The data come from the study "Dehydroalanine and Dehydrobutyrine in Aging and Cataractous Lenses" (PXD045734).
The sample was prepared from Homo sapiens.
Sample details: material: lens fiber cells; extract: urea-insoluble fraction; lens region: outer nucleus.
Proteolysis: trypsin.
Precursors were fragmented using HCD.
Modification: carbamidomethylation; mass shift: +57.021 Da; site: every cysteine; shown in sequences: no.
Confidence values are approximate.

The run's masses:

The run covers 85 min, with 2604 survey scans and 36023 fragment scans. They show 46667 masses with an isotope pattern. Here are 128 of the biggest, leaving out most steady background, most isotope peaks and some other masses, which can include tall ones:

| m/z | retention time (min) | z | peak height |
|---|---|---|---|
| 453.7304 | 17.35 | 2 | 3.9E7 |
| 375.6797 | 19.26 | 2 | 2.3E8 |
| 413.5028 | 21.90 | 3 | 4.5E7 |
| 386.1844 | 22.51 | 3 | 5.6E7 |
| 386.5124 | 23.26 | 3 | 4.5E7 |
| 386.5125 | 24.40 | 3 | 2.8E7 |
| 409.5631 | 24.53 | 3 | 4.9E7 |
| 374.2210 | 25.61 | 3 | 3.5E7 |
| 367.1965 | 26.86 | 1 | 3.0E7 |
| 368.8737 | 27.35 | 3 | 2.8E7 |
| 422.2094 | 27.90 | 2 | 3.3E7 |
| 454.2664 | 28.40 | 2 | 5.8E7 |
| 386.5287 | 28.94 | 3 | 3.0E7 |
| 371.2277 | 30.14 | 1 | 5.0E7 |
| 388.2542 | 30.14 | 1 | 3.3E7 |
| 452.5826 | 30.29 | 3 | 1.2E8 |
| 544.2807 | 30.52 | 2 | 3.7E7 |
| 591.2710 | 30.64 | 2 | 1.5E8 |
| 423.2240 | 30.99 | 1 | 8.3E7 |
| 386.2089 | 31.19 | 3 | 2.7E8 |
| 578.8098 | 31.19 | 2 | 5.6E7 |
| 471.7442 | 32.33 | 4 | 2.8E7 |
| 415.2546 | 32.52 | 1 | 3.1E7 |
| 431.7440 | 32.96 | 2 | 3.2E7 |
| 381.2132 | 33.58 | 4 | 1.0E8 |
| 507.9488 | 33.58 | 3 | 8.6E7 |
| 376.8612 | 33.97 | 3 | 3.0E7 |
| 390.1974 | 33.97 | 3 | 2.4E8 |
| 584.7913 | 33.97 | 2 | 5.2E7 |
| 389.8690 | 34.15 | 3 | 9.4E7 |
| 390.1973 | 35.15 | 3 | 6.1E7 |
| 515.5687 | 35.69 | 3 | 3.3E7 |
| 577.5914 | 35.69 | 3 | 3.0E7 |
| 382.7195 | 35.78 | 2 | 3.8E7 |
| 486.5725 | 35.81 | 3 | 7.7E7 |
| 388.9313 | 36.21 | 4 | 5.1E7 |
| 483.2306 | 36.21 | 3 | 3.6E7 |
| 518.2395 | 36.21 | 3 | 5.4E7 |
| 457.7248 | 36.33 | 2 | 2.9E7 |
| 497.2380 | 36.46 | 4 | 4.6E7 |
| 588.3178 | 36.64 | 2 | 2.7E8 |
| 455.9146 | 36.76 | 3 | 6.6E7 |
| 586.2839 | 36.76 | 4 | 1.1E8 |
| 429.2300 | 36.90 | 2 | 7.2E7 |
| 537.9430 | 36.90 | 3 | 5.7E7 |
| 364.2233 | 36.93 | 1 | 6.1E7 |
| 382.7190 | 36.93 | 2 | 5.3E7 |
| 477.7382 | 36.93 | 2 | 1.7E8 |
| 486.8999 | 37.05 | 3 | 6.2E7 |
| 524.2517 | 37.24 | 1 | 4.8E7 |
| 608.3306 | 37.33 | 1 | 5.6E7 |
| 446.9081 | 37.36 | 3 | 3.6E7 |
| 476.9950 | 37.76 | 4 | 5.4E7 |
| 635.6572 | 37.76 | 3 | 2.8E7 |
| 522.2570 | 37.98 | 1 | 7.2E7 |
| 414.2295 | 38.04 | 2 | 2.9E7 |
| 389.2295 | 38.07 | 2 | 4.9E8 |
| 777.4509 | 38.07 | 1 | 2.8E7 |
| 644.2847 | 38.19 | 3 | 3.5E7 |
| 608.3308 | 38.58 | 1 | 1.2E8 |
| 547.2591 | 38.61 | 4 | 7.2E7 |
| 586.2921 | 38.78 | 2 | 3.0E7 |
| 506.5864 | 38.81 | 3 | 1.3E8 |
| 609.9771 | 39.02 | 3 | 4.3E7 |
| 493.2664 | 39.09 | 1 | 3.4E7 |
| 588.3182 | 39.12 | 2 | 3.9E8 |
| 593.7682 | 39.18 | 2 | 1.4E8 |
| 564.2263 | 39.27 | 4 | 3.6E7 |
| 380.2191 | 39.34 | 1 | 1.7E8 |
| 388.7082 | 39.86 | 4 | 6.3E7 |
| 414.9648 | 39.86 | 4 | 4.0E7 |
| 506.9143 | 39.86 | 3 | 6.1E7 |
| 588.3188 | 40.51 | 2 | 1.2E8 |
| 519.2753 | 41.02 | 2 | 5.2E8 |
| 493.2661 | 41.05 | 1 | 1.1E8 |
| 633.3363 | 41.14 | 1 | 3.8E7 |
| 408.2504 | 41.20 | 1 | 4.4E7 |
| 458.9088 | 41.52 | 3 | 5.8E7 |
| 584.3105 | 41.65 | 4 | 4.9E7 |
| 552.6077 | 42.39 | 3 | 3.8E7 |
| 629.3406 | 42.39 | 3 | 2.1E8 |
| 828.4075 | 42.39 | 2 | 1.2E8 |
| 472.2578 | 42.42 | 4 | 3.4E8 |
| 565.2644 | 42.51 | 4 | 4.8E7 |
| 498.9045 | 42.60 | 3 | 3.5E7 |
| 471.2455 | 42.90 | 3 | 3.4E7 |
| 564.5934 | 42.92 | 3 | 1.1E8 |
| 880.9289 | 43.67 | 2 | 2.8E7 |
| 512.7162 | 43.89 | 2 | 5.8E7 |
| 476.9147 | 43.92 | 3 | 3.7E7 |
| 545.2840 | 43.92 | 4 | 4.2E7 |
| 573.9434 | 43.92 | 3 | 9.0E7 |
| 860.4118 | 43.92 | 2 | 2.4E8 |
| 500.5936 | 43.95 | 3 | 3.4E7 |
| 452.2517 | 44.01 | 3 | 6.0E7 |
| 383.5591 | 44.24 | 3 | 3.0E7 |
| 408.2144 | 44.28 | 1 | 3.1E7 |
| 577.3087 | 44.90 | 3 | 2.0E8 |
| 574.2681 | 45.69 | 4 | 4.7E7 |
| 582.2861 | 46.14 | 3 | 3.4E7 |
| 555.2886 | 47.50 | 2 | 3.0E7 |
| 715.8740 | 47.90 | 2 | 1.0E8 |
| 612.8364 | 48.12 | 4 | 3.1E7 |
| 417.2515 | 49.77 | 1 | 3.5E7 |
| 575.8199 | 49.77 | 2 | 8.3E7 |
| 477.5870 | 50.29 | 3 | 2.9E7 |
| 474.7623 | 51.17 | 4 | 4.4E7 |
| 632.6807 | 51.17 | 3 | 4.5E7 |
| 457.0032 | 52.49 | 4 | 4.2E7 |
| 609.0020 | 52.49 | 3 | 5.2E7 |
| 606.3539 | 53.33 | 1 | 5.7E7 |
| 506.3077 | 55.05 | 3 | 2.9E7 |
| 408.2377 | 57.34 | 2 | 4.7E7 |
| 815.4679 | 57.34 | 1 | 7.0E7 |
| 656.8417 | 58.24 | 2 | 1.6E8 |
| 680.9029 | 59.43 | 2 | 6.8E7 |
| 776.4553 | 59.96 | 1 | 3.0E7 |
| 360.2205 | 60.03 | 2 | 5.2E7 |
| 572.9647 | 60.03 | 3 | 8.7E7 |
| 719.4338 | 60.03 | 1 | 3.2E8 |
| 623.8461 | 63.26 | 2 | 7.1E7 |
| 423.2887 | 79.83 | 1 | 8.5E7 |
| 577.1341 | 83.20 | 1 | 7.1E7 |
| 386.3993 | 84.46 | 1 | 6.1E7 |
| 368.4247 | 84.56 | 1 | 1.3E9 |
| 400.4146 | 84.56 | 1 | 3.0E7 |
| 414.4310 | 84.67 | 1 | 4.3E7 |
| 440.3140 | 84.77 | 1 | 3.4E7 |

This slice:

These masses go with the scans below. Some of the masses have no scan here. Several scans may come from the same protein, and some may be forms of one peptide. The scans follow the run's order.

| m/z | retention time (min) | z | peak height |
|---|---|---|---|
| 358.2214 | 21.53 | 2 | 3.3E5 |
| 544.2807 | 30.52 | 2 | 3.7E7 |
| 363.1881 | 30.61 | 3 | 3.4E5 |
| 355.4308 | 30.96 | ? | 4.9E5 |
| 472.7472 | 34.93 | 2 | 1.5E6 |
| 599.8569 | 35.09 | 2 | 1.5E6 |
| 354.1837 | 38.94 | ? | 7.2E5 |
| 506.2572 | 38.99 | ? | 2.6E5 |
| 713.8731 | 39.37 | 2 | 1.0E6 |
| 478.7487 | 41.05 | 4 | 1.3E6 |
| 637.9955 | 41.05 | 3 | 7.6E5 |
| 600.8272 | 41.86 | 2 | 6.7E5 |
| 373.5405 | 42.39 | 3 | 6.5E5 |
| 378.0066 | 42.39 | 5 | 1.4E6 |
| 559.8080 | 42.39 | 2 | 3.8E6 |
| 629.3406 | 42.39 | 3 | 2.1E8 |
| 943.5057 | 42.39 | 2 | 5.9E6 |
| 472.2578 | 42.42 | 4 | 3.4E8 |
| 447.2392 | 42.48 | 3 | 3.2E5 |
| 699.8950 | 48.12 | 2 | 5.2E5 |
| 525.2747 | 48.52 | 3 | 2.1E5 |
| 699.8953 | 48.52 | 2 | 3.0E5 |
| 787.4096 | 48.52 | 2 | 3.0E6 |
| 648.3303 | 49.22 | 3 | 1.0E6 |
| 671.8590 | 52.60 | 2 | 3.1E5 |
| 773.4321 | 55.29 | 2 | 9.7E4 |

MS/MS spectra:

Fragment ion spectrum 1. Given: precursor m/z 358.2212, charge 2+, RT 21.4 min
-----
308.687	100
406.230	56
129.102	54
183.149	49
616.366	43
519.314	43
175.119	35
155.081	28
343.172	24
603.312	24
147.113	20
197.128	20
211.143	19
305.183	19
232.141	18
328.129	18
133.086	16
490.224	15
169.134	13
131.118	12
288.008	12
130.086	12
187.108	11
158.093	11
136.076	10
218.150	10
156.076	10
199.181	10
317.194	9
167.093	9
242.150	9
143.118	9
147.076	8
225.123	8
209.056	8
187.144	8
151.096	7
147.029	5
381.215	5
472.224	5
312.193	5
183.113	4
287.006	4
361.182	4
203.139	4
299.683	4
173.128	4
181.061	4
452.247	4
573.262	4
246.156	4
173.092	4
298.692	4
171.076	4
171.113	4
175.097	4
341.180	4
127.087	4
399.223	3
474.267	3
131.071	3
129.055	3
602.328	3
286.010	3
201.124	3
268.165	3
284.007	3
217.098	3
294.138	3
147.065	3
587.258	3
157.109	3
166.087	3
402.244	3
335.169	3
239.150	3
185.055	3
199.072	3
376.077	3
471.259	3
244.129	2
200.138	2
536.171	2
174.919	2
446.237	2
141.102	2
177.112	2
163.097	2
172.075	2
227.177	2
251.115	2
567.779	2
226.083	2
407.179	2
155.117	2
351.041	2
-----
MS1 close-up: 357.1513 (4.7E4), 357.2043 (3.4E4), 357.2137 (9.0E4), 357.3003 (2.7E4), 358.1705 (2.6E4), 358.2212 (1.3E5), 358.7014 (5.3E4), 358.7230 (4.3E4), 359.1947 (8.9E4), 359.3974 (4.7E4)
Call: VPITSAK
Confidence: 0.99
Next best: none
Protein: Beta-crystallin B1 (CRYBB1, P53674)
Marked peaks: 129.102: y(1)-H2O; 130.086: y(1)-NH3; 147.113: y(1); 169.134: a(2); 197.128: b(2); 200.138: y(2)-H2O; 201.124: y(2)-NH3; 218.150: y(2); 299.683: y(6)-H2O^2; 305.183: y(3); 308.687: y(6)^2; 312.193: internal PIT; 399.223: internal PITS; 406.230: y(4); 519.314: y(5); 616.366: y(6)

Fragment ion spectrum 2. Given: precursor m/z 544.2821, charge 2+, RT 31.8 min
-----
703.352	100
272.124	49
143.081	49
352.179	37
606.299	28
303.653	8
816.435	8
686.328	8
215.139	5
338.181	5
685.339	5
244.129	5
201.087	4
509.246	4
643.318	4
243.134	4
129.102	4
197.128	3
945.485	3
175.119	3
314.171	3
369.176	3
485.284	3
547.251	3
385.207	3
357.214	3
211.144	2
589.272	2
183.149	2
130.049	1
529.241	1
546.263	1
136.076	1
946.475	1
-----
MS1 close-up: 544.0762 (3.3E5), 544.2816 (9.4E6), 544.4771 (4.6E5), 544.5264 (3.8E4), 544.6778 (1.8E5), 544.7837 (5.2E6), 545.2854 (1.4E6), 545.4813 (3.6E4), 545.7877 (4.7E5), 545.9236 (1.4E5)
Call: AAELPPGNYR
Confidence: 0.99
Next best: none
Protein: Beta-crystallin B1 (CRYBB1, P53674)
Marked peaks: 136.076: imm. Y; 143.081: b(2); 175.119: y(1); 183.149: internal LP-CO; 201.087: internal AE; 211.144: internal LP; 215.139: internal EL-CO; 243.134: internal EL; 244.129: a(3); 272.124: b(3); 303.653: y(5)^2; 314.171: internal AEL; 338.181: y(2); 352.179: y(6)^2; 357.214: a(4); 385.207: b(4); 509.246: y(4); 529.241: internal PPGNY; 589.272: y(5)-NH3; 606.299: y(5); 686.328: y(6)-NH3; 703.352: y(6); 816.435: y(7); 945.485: y(8)

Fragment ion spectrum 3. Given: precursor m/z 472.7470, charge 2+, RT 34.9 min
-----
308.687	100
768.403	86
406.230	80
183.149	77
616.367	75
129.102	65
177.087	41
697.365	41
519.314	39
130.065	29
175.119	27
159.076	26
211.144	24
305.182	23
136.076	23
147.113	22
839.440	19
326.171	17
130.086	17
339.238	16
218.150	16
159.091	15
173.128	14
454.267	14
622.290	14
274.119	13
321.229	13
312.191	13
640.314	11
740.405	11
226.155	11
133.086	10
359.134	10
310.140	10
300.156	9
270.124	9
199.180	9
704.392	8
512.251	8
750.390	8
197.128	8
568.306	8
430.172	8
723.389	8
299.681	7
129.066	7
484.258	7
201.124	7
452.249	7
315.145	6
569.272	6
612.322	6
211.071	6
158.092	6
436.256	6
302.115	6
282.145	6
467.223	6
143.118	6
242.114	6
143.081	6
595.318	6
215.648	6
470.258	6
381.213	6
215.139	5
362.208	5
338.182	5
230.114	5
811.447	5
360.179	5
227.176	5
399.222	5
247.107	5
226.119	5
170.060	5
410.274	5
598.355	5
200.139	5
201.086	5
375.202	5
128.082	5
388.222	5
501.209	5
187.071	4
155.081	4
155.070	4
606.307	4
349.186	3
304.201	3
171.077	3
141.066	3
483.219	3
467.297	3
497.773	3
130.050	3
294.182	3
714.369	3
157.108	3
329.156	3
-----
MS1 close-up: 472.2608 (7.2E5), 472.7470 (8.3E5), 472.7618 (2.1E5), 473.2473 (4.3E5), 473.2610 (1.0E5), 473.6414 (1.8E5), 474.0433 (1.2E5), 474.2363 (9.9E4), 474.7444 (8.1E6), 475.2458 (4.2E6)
Call: KPIDWGAAS
Confidence: 0.98
Next best: none
Protein: Gamma-crystallin S (CRYGS, P22914)
Marked peaks: 159.076: y(2)-H2O; 159.091: imm. W; 177.087: y(2); 226.155: b(2); 230.114: y(3)-H2O; 315.145: internal WGA; 321.229: b(3)-H2O; 326.171: internal PID; 339.238: b(3); 349.186: b(6)^2; 359.134: internal DWG; 430.172: internal DWGA; 436.256: b(4)-H2O; 454.267: b(4); 512.251: internal PIDW; 569.272: internal PIDWG; 697.365: b(6); 740.405: a(7); 750.390: b(7)-H2O; 768.403: b(7); 811.447: a(8); 839.440: b(8)

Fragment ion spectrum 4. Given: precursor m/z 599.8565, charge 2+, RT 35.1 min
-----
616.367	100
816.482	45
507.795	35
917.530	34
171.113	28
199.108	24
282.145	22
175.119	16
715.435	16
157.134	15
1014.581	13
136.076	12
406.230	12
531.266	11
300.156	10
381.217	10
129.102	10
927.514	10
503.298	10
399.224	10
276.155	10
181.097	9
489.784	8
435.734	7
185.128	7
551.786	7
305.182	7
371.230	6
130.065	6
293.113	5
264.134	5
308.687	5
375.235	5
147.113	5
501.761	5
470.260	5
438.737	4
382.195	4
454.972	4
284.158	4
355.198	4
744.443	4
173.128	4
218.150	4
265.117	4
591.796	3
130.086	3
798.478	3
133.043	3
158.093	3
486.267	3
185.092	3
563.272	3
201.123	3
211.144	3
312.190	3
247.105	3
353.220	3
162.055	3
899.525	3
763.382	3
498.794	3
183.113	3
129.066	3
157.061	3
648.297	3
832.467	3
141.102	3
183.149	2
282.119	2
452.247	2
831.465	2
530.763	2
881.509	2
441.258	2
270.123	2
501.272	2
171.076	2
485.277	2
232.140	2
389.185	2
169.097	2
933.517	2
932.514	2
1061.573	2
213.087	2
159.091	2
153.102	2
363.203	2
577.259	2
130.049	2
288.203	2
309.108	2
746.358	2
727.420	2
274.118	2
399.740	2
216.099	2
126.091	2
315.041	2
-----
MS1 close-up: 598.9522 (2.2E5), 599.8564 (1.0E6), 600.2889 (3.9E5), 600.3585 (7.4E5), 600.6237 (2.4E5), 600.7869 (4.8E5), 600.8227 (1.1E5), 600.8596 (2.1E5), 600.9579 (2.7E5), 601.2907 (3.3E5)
Compared with scan 1, this peptide measures about 483.27 Da heavier. Recurring here: that scan's y(1), y(2), y(3), y(4), y(6) and y(6)^2.
Call: LAPTTVPITSAK
Confidence: 0.99
Next best: none
Protein: Beta-crystallin B1 (CRYBB1, P53674)
Marked peaks: 129.102: y(1)-H2O; 130.086: y(1)-NH3; 141.102: internal AP-CO; 147.113: y(1); 157.134: a(2); 169.097: internal AP; 171.113: internal PT-CO; 181.097: internal PT-H2O; 183.149: internal PI-CO; 185.128: b(2); 199.108: internal PT; 201.123: y(2)-NH3; 211.144: internal PI; 218.150: y(2); 282.145: internal PTT-H2O; 300.156: internal PTT; 305.182: y(3); 308.687: y(6)^2; 312.190: internal PIT; 399.224: internal PTTV; 399.740: y(8)-H2O^2; 406.230: y(4); 470.260: internal PITSA; 498.794: y(10)-H2O^2; 507.795: y(10)^2; 616.367: y(6); 715.435: y(7); 798.478: y(8)-H2O; 816.482: y(8); 899.525: y(9)-H2O; 917.530: y(9); 1014.581: y(10)

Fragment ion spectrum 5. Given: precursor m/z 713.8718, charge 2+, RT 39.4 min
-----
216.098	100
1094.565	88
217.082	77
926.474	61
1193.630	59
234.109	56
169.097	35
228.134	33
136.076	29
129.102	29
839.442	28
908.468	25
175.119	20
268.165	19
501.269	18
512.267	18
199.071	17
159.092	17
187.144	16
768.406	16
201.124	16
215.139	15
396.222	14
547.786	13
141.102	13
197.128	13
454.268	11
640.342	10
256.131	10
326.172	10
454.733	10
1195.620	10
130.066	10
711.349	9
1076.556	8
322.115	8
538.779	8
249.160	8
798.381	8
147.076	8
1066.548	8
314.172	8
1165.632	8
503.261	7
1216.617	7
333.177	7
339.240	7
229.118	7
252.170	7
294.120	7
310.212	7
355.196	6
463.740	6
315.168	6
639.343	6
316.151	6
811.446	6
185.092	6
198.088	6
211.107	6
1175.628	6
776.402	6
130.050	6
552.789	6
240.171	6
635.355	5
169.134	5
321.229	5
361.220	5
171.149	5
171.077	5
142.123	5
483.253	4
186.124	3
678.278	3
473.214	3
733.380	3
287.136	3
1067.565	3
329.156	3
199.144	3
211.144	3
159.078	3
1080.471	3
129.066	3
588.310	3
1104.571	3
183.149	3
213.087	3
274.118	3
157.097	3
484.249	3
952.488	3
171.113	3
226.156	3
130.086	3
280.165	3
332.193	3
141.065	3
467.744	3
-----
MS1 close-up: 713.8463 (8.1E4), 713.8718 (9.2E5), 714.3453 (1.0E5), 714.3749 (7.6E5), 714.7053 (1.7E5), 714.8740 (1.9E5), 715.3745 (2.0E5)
Compared with scan 3, this peptide measures about 482.25 Da heavier. Recurring here: scan 3's b(2), b(3), b(4), b(7) and b(8).
Call: KPIDWGAASPAVQS
Confidence: 0.99
Next best: none
Protein: Gamma-crystallin S (CRYGS, P22914)
Marked peaks: 129.066: internal GA; 141.065: internal AS-H2O; 141.102: internal PA-CO; 157.097: internal SP-CO; 159.078: internal AS; 159.092: imm. W; 169.097: internal PA; 171.113: internal AV; 183.149: internal PI-CO; 185.092: internal SP; 201.124: internal ID-CO; 211.144: internal PI; 216.098: y(2)-H2O; 217.082: y(2)-NH3; 226.156: b(2); 228.134: internal VQ; 229.118: internal ID; 234.109: y(2); 256.131: internal ASP; 268.165: internal PAV; 287.136: internal GAAS; 315.168: y(3)-H2O; 316.151: y(3)-NH3; 321.229: b(3)-H2O; 326.172: internal PID; 333.177: y(3); 339.240: b(3); 355.196: internal SPAV; 396.222: internal PAVQ; 454.268: b(4); 454.733: b(9)-H2O^2; 463.740: b(9)^2; 483.253: y(5)-H2O; 501.269: y(5); 503.261: b(10)-H2O^2; 512.267: b(10)^2; 538.779: b(11)-H2O^2; 547.786: b(11)^2; 640.342: b(5); 768.406: b(7); 811.446: a(8); 839.442: b(8); 908.468: b(9)-H2O; 926.474: b(9); 1076.556: b(11)-H2O; 1094.565: b(11); 1165.632: a(12); 1175.628: b(12)-H2O; 1193.630: b(12)

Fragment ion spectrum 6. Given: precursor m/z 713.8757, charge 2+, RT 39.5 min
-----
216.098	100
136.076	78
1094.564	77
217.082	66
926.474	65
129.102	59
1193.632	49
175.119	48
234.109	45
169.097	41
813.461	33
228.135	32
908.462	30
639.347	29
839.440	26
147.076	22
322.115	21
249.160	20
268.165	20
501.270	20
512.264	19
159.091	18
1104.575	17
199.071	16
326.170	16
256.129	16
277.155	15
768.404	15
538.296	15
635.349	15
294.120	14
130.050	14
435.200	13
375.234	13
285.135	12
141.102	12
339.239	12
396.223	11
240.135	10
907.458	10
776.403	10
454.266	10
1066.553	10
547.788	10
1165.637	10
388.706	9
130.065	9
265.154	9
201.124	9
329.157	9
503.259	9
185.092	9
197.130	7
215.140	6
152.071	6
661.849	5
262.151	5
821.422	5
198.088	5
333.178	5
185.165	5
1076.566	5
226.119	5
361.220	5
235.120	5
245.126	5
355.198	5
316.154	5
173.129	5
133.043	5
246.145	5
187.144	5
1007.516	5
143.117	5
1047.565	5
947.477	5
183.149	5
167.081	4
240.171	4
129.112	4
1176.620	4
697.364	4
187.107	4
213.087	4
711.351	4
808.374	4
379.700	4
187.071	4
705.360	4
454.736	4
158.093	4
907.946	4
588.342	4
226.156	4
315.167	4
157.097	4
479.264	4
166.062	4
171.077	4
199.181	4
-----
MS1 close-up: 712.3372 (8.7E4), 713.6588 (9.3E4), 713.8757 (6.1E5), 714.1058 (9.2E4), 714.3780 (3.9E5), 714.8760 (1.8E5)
The same precursor as scan 5 and at about the same time. The peaks in common include that scan's b(9), b(10)^2, b(11), b(11)^2, b(12), y(2), y(3) and y(5).
Call: KPIDWGAASPAVQS
Confidence: 0.99
Next best: none
Protein: Gamma-crystallin S (CRYGS, P22914)
Marked peaks: 141.102: internal PA-CO; 157.097: internal SP-CO; 159.091: imm. W; 167.081: internal SP-H2O; 169.097: internal PA; 185.092: internal SP; 216.098: y(2)-H2O; 217.082: y(2)-NH3; 226.156: b(2); 228.135: internal VQ; 234.109: y(2); 256.129: internal ASP; 268.165: internal PAV; 315.167: y(3)-H2O; 316.154: y(3)-NH3; 326.170: internal PID; 333.178: y(3); 339.239: b(3); 355.198: internal SPAV; 396.223: internal PAVQ; 454.266: b(4); 454.736: b(9)-H2O^2; 501.270: y(5); 503.259: b(10)-H2O^2; 512.264: b(10)^2; 547.788: b(11)^2; 697.364: b(6); 705.360: prec-NH3^2; 768.404: b(7); 821.422: b(8)-H2O; 839.440: b(8); 908.462: b(9)-H2O; 926.474: b(9); 1094.564: b(11); 1165.637: a(12); 1193.632: b(12)

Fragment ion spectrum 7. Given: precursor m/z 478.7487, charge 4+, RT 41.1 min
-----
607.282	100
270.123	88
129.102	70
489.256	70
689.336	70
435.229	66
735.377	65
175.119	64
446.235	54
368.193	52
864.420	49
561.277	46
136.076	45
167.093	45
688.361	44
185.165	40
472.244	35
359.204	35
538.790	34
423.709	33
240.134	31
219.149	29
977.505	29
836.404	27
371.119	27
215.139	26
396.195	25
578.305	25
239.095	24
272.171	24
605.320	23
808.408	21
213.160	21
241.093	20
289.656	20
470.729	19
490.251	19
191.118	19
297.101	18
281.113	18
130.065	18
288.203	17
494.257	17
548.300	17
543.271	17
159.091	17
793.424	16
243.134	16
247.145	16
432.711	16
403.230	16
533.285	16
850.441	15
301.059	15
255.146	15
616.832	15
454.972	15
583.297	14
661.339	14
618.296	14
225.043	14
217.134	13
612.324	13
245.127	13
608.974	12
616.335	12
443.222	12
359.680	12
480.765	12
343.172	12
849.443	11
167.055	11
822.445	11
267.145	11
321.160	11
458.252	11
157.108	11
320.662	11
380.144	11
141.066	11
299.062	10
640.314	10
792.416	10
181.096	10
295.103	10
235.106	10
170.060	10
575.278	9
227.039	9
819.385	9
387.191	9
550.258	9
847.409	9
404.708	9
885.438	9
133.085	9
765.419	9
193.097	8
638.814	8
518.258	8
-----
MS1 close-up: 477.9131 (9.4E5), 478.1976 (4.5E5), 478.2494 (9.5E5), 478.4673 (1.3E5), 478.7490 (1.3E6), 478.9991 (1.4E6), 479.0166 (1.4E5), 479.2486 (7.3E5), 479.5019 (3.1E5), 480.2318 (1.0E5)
Call: AFRGEQFVLEKGDYPR
Confidence: 0.99
Next best: none
Protein: Beta-crystallin B3 (CRYBB3, P26998)
Marked peaks: 136.076: imm. Y; 157.108: y(1)-H2O; 175.119: y(1); 191.118: a(2); 255.146: y(2)-NH3; 272.171: y(2); 343.172: internal RGE; 359.680: y(6)-NH3^2; 368.193: y(6)^2; 423.709: y(7)-H2O^2; 432.711: y(7)^2; 489.256: y(8)^2; 494.257: y(12)^3; 533.285: a(5); 538.790: y(9)^2; 543.271: b(5)-H2O; 550.258: y(4); 561.277: b(5); 607.282: y(5); 612.324: y(10)^2; 661.339: a(6); 689.336: b(6); 735.377: y(6); 808.408: a(7); 819.385: b(7)-NH3; 836.404: b(7); 864.420: y(7); 977.505: y(8)

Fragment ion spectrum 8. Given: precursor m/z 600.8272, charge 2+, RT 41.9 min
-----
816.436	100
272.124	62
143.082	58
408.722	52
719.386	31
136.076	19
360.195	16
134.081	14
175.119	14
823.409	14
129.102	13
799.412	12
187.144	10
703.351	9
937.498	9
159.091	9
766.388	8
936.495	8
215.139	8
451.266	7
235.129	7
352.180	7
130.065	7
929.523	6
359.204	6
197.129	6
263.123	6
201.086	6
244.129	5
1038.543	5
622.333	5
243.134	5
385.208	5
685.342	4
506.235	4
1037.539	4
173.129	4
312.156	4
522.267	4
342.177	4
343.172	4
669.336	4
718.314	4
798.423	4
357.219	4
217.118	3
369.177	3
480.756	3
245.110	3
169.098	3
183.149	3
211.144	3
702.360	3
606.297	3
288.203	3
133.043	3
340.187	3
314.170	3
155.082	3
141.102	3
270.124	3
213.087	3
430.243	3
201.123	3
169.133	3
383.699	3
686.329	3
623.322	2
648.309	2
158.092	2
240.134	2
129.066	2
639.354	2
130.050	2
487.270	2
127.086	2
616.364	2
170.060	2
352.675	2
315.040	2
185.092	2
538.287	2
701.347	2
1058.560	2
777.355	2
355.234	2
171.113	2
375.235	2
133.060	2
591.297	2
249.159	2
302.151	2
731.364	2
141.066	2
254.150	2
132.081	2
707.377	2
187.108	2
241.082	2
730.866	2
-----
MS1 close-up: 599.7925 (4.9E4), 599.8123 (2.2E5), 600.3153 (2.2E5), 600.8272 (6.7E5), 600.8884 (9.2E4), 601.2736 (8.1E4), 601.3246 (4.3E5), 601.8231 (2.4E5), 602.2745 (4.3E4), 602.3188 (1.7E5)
Against scan 2, the neutral mass is about 113.09 Da heavier. Recurring here: scan 2's b(2), b(3) and b(4). Shifted by that mass, divided by the ion's charge: that scan's y(1) to 288.203 (y(2) here), y(2) to 451.266 (y(3) here), y(4) to 622.333 (y(5) here), y(5) to 719.386 (y(6) here), y(5)^2 to 360.195 (y(6)^2 here).
Call: AAELPPGNYRL
Confidence: 0.99
Next best: none
Protein: Beta-crystallin B1 (CRYBB1, P53674)
Marked peaks: 127.086: internal PG-CO; 136.076: imm. Y; 143.082: b(2); 155.082: internal PG; 183.149: internal LP-CO; 201.086: internal AE; 211.144: internal LP; 215.139: internal EL-CO; 243.134: internal EL; 244.129: a(3); 272.124: b(3); 288.203: y(2); 314.170: internal AEL; 340.187: internal ELP; 360.195: y(6)^2; 385.208: b(4); 408.722: y(7)^2; 451.266: y(3); 622.333: y(5); 685.342: internal PPGNYR; 702.360: y(6)-NH3; 719.386: y(6); 799.412: y(7)-NH3; 816.436: y(7); 929.523: y(8); 1058.560: y(9)

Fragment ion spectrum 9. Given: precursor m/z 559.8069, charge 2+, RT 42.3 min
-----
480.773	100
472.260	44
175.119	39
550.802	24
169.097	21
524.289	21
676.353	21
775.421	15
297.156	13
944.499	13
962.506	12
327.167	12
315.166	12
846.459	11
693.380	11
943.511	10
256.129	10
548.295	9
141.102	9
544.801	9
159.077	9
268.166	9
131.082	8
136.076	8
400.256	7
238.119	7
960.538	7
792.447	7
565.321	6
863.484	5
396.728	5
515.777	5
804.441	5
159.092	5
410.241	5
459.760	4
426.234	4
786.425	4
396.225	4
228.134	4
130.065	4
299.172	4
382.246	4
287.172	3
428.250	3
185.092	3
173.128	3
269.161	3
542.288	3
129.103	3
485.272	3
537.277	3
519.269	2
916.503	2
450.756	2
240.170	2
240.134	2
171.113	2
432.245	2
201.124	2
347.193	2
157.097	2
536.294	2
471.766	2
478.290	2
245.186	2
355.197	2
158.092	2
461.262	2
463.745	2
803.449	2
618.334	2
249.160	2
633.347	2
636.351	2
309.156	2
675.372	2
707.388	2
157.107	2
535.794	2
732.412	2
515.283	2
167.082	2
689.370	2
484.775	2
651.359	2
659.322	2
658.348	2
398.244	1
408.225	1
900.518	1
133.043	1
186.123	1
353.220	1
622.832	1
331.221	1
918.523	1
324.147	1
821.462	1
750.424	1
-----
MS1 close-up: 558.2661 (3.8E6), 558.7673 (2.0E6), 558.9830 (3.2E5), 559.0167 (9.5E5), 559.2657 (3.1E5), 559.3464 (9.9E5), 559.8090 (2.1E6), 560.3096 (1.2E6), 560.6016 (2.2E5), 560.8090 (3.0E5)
Call: ASPAVQSFRR
Confidence: 0.99
Next best: none
Protein: Gamma-crystallin S (CRYGS, P22914)
Marked peaks: 131.082: a(2); 141.102: internal PA-CO; 157.097: internal SP-CO; 157.107: y(1)-H2O; 158.092: y(1)-NH3; 159.077: b(2); 167.082: internal SP-H2O; 169.097: internal PA; 171.113: internal AV; 175.119: y(1); 185.092: internal SP; 228.134: a(3); 238.119: b(3)-H2O; 256.129: b(3); 268.166: internal PAV; 297.156: internal VQS-H2O; 299.172: a(4); 309.156: b(4)-H2O; 315.166: internal VQS; 327.167: b(4); 331.221: y(2); 347.193: y(5)^2; 355.197: internal SPAV; 396.225: internal PAVQ; 396.728: y(6)^2; 408.225: b(5)-H2O; 426.234: b(5); 432.245: y(7)^2; 461.262: y(3)-NH3; 463.745: b(9)-H2O^2; 471.766: y(8)-H2O^2; 472.260: y(8)-NH3^2; 478.290: y(3); 480.773: y(8)^2; 515.283: y(9)-H2O^2; 515.777: y(9)-NH3^2; 519.269: internal QSFR; 524.289: y(9)^2; 548.295: y(4)-NH3; 550.802: prec-H2O^2; 565.321: y(4); 675.372: y(5)-H2O; 676.353: y(5)-NH3; 693.380: y(5); 775.421: y(6)-NH3; 792.447: y(6); 846.459: y(7)-NH3; 863.484: y(7); 916.503: a(9); 943.511: y(8)-NH3; 944.499: b(9); 960.538: y(8)

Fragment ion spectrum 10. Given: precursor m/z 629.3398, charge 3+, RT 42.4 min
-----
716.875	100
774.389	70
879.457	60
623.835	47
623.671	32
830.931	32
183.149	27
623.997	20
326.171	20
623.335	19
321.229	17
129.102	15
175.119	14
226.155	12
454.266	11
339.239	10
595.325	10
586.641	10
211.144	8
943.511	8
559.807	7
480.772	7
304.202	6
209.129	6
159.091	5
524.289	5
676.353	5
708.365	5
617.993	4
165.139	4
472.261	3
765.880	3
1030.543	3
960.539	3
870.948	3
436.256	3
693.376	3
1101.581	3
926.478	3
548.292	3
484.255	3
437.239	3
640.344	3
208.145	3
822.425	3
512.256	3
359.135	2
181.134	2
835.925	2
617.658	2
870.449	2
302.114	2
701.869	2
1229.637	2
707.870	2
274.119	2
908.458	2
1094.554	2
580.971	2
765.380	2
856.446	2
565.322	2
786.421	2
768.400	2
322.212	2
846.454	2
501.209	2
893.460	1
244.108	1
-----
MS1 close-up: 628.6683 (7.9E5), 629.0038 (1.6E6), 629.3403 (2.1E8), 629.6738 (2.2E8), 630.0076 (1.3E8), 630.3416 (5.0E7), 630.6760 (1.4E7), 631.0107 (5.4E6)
Compared with scan 6, the neutral mass is about 459.26 Da heavier. Shared peaks include scan 6's b(2), b(3), b(4), b(7), b(9) and b(11). Moved by the same mass: that scan's y(2) to 693.376 (y(5) here), y(5) to 960.539 (y(8) here).
Call: KPIDWGAASPAVQSFRR
Confidence: 0.99
Next best: none
Protein: Gamma-crystallin S (CRYGS, P22914)
Marked peaks: 159.091: imm. W; 175.119: y(1); 183.149: internal PI-CO; 208.145: b(2)-H2O; 209.129: b(2)-NH3; 211.144: internal PI; 226.155: b(2); 244.108: internal WG; 274.119: internal DW-CO; 302.114: internal DW; 321.229: b(3)-H2O; 322.212: b(3)-NH3; 326.171: internal PID; 339.239: b(3); 359.135: internal DWG; 436.256: b(4)-H2O; 437.239: b(4)-NH3; 454.266: b(4); 472.261: y(8)-NH3^2; 480.772: y(8)^2; 524.289: y(9)^2; 548.292: y(4)-NH3; 559.807: y(10)^2; 565.322: y(4); 586.641: y(16)^3; 595.325: y(11)^2; 623.335: prec-H2O^3; 623.671: prec-H2O^3 M+1; 623.835: y(12)^2; 640.344: b(5); 676.353: y(5)-NH3; 693.376: y(5); 707.870: y(13)-H2O^2; 708.365: y(13)-NH3^2; 716.875: y(13)^2; 765.380: y(14)-H2O^2; 765.880: y(14)-NH3^2; 768.400: b(7); 774.389: y(14)^2; 830.931: y(15)^2; 846.454: y(7)-NH3; 856.446: b(16)^2; 870.449: y(16)-H2O^2; 870.948: y(16)-NH3^2; 879.457: y(16)^2; 908.458: b(9)-H2O; 926.478: b(9); 943.511: y(8)-NH3; 960.539: y(8); 1030.543: y(9)-NH3; 1094.554: b(11); 1101.581: y(10)-NH3; 1229.637: y(12)-NH3

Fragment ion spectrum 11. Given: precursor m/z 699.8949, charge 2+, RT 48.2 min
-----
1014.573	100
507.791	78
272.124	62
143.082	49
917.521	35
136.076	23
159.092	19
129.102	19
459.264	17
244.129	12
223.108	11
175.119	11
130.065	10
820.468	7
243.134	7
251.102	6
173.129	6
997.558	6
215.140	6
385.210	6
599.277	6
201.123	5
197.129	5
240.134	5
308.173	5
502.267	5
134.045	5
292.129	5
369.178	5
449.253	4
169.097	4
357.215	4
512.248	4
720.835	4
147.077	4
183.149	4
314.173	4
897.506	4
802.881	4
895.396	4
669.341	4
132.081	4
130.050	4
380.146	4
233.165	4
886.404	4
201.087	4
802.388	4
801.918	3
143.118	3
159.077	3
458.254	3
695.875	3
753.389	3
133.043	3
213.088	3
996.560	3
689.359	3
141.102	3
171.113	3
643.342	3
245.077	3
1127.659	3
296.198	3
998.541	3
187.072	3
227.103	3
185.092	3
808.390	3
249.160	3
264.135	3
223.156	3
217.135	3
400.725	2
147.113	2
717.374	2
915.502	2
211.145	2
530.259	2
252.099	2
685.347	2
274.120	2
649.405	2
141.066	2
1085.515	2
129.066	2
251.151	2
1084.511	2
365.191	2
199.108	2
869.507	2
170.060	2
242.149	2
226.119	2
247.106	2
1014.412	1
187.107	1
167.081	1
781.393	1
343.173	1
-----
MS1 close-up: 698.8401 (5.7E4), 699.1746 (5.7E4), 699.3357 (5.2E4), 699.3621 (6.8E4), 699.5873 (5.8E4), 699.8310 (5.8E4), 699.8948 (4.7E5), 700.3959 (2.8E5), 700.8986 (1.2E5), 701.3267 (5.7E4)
Relative to scan 8, the neutral mass is about 198.14 Da heavier. Shared peaks include that scan's b(2), b(3) and b(4). Moved by the same mass, divided by the ion's charge: scan 8's y(3) to 649.405 (y(5) here), y(5) to 820.468 (y(7) here), y(6) to 917.521 (y(8) here), y(6)^2 to 459.264 (y(8)^2 here), y(7) to 1014.573 (y(9) here).
Call: AAELPPGNYRLVV
Confidence: 0.99
Next best: none
Protein: Beta-crystallin B1 (CRYBB1, P53674)
Marked peaks: 136.076: imm. Y; 143.082: b(2); 183.149: internal LP-CO; 201.087: internal AE; 211.145: internal LP; 215.140: internal EL-CO; 243.134: internal EL; 244.129: a(3); 272.124: b(3); 314.173: internal AEL; 357.215: a(4); 385.210: b(4); 459.264: y(8)^2; 507.791: y(9)^2; 649.405: y(5); 685.347: internal PPGNYR; 820.468: y(7); 917.521: y(8); 1014.573: y(9); 1127.659: y(10)

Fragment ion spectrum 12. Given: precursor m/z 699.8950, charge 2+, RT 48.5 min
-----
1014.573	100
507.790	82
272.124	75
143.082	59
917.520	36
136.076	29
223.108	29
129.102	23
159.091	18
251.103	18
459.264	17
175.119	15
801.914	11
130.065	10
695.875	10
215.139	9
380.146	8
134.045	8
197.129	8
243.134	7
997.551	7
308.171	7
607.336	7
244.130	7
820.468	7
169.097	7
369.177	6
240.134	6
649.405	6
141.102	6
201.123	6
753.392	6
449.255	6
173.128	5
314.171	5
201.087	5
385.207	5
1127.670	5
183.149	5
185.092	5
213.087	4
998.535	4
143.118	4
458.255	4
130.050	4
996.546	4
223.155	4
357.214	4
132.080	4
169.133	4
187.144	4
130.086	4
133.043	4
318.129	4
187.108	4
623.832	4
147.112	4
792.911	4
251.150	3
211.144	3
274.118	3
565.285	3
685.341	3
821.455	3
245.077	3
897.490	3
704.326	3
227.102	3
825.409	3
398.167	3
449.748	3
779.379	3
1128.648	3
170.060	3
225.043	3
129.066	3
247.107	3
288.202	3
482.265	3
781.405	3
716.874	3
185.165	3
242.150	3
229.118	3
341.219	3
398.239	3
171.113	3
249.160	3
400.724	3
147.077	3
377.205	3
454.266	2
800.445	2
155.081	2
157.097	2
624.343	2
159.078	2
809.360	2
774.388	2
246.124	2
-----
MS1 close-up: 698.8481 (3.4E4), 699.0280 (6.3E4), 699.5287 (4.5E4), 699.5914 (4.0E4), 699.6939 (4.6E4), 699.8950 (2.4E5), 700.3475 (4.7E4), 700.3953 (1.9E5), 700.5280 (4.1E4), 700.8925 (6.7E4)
The same precursor as scan 11 and at about the same time. The peaks in common include scan 11's b(3), b(4), y(5), y(7), y(8), y(8)^2, y(9) and y(9)^2.
Call: AAELPPGNYRLVV
Confidence: 0.99
Next best: none
Protein: Beta-crystallin B1 (CRYBB1, P53674)
Marked peaks: 136.076: imm. Y; 143.082: b(2); 155.081: internal PG; 183.149: internal LP-CO; 201.087: internal AE; 211.144: internal LP; 215.139: internal EL-CO; 243.134: internal EL; 244.130: a(3); 272.124: b(3); 314.171: internal AEL; 357.214: a(4); 385.207: b(4); 454.266: a(5); 459.264: y(8)^2; 482.265: b(5); 507.790: y(9)^2; 649.405: y(5); 685.341: internal PPGNYR; 820.468: y(7); 917.520: y(8); 997.551: y(9)-NH3; 1014.573: y(9)

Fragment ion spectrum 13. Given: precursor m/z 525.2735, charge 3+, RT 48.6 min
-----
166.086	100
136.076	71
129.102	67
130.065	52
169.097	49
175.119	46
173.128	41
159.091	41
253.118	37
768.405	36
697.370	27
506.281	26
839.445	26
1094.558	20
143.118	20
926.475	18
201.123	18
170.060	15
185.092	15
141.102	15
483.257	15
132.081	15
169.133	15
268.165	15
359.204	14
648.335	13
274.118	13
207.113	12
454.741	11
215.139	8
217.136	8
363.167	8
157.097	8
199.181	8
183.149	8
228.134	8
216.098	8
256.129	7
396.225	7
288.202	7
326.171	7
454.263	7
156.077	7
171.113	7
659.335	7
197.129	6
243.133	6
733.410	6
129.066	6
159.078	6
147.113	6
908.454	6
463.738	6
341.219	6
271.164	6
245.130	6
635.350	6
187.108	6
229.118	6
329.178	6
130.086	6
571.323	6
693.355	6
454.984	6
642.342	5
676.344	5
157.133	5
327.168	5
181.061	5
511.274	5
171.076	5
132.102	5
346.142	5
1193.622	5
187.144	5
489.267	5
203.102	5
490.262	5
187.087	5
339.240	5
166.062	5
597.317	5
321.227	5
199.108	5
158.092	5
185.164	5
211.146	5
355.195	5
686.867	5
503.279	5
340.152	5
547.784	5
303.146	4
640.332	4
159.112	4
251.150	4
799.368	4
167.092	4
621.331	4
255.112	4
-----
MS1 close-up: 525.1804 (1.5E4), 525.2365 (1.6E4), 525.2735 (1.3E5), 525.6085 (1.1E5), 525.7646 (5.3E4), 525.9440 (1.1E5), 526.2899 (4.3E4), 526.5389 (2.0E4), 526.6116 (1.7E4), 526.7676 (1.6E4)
Compared with scan 6, the neutral mass is about 147.06 Da heavier. Recurring here: that scan's b(4), b(6), b(7), b(8), b(9), b(11), b(11)^2 and b(12). Moved by the same mass: scan 6's y(5) to 648.335 (y(6) here).
Call: KPIDWGAASPAVQSF
Confidence: 0.99
Next best: none
Protein: Gamma-crystallin S (CRYGS, P22914)
Marked peaks: 159.091: imm. W; 166.086: y(1); 167.092: y(1) M+1; 253.118: y(2); 256.129: internal ASP; 268.165: internal PAV; 321.227: b(3)-H2O; 326.171: internal PID; 327.168: internal AASP; 339.240: b(3); 355.195: internal SPAV; 363.167: y(3)-H2O; 396.225: internal PAVQ; 454.263: b(4); 454.741: b(9)-H2O^2; 463.738: b(9)^2; 483.257: internal PAVQS; 547.784: b(11)^2; 597.317: b(12)^2; 648.335: y(6); 697.370: b(6); 768.405: b(7); 839.445: b(8); 908.454: b(9)-H2O; 926.475: b(9); 1094.558: b(11); 1193.622: b(12)

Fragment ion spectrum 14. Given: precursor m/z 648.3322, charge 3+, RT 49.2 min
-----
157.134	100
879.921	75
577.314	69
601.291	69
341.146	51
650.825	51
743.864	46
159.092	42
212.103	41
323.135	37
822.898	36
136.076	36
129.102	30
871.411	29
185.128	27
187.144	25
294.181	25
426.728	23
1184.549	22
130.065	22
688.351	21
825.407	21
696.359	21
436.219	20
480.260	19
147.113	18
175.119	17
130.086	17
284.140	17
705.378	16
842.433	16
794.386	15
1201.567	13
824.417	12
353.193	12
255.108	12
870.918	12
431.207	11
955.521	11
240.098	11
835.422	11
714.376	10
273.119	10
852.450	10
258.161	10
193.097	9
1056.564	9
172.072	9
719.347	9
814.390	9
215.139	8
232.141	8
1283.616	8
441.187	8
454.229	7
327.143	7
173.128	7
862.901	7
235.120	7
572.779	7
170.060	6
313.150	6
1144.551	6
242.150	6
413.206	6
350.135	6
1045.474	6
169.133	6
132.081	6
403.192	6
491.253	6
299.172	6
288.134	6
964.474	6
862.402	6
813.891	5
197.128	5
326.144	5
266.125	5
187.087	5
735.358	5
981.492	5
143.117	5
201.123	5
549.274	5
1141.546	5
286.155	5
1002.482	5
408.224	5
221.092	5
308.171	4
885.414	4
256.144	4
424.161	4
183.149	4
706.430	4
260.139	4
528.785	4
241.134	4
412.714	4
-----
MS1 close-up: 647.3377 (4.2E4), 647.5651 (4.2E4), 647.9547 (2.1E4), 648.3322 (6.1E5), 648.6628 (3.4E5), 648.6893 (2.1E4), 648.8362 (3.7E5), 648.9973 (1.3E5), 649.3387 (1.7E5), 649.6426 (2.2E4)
Call: AINGTWVGYEFPGYRGR
Confidence: 0.90
Next best: none
Protein: Beta-crystallin B3 (CRYBB3, P26998)
Marked peaks: 136.076: imm. Y; 157.134: a(2); 159.092: imm. W; 172.072: internal NG; 175.119: y(1); 185.128: b(2); 193.097: internal GY-CO; 221.092: internal GY; 232.141: y(2); 255.108: internal NGT-H2O; 258.161: internal WV-CO; 260.139: internal TW-CO; 273.119: internal NGT; 286.155: internal WV; 288.134: internal TW; 299.172: b(3); 350.135: internal GYE; 353.193: y(6)^2; 426.728: y(7)^2; 491.253: y(8)^2; 572.779: y(9)^2; 601.291: y(10)^2; 650.825: y(11)^2; 688.351: y(6)-NH3; 705.378: y(6); 735.358: y(12)-NH3^2; 743.864: y(12)^2; 794.386: y(13)^2; 813.891: y(14)-H2O^2; 814.390: y(14)-NH3^2; 822.898: y(14)^2; 835.422: y(7)-NH3; 852.450: y(7); 870.918: y(15)-H2O^2; 871.411: y(15)-NH3^2; 879.921: y(15)^2; 964.474: y(8)-NH3; 981.492: y(8); 1144.551: y(9); 1184.549: y(10)-NH3; 1201.567: y(10); 1283.616: y(11)-NH3

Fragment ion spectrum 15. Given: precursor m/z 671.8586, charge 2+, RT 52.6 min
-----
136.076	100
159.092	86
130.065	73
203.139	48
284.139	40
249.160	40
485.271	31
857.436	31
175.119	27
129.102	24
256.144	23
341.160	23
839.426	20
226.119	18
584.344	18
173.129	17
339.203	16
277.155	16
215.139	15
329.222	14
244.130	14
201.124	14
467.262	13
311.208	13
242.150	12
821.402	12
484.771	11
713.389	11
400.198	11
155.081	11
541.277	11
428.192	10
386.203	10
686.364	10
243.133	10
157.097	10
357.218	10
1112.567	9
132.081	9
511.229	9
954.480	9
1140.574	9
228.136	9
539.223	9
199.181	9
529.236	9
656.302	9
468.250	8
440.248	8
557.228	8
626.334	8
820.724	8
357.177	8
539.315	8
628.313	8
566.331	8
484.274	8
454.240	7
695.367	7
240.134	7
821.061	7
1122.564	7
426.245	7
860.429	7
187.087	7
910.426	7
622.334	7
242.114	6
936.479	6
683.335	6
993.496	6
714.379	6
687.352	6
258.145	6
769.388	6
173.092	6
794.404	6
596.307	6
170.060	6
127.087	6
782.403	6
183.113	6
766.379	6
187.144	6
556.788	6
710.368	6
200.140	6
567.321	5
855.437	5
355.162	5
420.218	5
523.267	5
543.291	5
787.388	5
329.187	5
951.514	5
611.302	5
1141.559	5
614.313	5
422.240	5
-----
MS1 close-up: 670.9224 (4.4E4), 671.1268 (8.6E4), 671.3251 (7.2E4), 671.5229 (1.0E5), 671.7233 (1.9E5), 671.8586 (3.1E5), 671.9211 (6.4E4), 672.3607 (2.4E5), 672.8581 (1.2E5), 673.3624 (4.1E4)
Call: VGSIQVESGPWLA
Confidence: 0.99
Next best: none
Protein: Beta-crystallin B3 (CRYBB3, P26998)
Marked peaks: 129.102: a(2); 157.097: b(2); 159.092: imm. W; 203.139: y(2); 226.119: b(3)-H2O; 240.134: internal GSI-H2O; 242.114: internal SGP; 244.130: b(3); 258.145: internal GSI; 339.203: b(4)-H2O; 341.160: internal GPW; 357.177: internal QVE; 357.218: b(4); 386.203: internal GSIQ; 428.192: internal SGPW; 467.262: b(5)-H2O; 468.250: b(5)-NH3; 485.271: b(5); 543.291: y(5); 566.331: b(6)-H2O; 567.321: b(6)-NH3; 584.344: b(6); 695.367: b(7)-H2O; 713.389: b(7); 782.403: b(8)-H2O; 839.426: b(9)-H2O; 857.436: b(9); 936.479: b(10)-H2O; 954.480: b(10); 1112.567: a(11); 1122.564: b(11)-H2O; 1140.574: b(11)

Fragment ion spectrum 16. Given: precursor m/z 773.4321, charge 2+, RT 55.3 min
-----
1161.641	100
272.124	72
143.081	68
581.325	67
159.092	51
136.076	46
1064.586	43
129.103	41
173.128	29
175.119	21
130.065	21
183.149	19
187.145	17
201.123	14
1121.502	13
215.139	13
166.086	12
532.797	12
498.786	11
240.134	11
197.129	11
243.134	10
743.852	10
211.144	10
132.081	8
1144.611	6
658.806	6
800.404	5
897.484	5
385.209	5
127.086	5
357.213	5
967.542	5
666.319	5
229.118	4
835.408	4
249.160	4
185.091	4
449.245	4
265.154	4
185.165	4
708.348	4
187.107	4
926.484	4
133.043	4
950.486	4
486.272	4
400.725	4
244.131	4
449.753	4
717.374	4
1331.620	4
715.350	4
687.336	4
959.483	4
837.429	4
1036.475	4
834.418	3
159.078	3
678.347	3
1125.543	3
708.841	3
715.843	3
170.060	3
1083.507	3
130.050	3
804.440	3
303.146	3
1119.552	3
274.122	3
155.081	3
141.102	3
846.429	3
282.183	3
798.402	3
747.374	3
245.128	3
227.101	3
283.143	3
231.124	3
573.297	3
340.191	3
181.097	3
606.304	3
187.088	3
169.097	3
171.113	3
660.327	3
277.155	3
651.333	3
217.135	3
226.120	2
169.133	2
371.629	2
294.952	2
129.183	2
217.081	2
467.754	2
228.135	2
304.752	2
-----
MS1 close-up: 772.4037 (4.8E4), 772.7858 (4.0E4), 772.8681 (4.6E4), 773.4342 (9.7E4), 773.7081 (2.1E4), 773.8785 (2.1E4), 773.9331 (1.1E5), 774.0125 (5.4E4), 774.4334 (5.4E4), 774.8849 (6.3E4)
Relative to scan 12, the neutral mass is about 147.07 Da heavier. The peaks in common include that scan's b(2), b(3) and b(4). Moved by the same mass, divided by the ion's charge: scan 12's y(7) to 967.542 (y(8) here), y(8) to 1064.586 (y(9) here), y(8)^2 to 532.797 (y(9)^2 here), y(9) to 1161.641 (y(10) here), y(9)^2 to 581.325 (y(10)^2 here).
Call: AAELPPGNYRLVVF
Confidence: 0.99
Next best: none
Protein: Beta-crystallin B1 (CRYBB1, P53674)
Marked peaks: 127.086: internal PG-CO; 136.076: imm. Y; 143.081: b(2); 155.081: internal PG; 166.086: y(1); 183.149: internal LP-CO; 211.144: internal LP; 215.139: internal EL-CO; 243.134: internal EL; 244.131: a(3); 265.154: y(2); 272.124: b(3); 357.213: a(4); 385.209: b(4); 532.797: y(9)^2; 581.325: y(10)^2; 967.542: y(8); 1064.586: y(9); 1144.611: y(10)-NH3; 1161.641: y(10)

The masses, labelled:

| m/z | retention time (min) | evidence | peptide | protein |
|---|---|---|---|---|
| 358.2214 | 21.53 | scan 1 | VPITSAK | CRYBB1 |
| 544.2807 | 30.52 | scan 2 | AAELPPGNYR | CRYBB1 |
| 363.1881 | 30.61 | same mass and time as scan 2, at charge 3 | AAELPPGNYR | CRYBB1 |
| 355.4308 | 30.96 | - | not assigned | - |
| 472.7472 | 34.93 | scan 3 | KPIDWGAAS | CRYGS |
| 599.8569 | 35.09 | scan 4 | LAPTTVPITSAK | CRYBB1 |
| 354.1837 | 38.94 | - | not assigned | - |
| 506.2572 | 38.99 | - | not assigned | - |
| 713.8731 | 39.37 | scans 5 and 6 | KPIDWGAASPAVQS | CRYGS |
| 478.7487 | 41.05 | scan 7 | AFRGEQFVLEKGDYPR | CRYBB3 |
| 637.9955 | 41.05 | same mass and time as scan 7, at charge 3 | AFRGEQFVLEKGDYPR | CRYBB3 |
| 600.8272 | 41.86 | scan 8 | AAELPPGNYRL | CRYBB1 |
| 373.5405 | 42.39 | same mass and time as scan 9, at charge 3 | ASPAVQSFRR | CRYGS |
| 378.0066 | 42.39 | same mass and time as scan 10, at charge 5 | KPIDWGAASPAVQSFRR | CRYGS |
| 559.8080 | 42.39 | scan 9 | ASPAVQSFRR | CRYGS |
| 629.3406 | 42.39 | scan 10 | KPIDWGAASPAVQSFRR | CRYGS |
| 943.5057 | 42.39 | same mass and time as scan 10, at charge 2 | KPIDWGAASPAVQSFRR | CRYGS |
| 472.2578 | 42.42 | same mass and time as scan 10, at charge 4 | KPIDWGAASPAVQSFRR | CRYGS |
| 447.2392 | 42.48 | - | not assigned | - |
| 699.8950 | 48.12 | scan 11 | AAELPPGNYRLVV | CRYBB1 |
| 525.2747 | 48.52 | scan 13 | KPIDWGAASPAVQSF | CRYGS |
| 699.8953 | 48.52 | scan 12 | AAELPPGNYRLVV | CRYBB1 |
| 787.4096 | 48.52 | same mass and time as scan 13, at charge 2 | KPIDWGAASPAVQSF | CRYGS |
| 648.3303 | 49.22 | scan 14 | AINGTWVGYEFPGYRGR | CRYBB3 |
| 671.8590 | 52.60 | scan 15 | VGSIQVESGPWLA | CRYBB3 |
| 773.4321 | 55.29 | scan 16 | AAELPPGNYRLVVF | CRYBB1 |

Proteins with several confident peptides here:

- Scans 1, 2, 4, 8, 11, 12 and 16: 6 peptides of Beta-crystallin B1 (CRYBB1, P53674). These scans cover residues 39-64 of its 252 residues.
- Scans 3, 5, 6, 9, 10 and 13: 5 peptides of Gamma-crystallin S (CRYGS, P22914). These scans cover residues 159-175 of its 178 residues.
- Scans 7, 14 and 15: 3 peptides of Beta-crystallin B3 (CRYBB3, P26998). These scans cover residues 56-68, 73-88 and 153-169 of its 211 residues.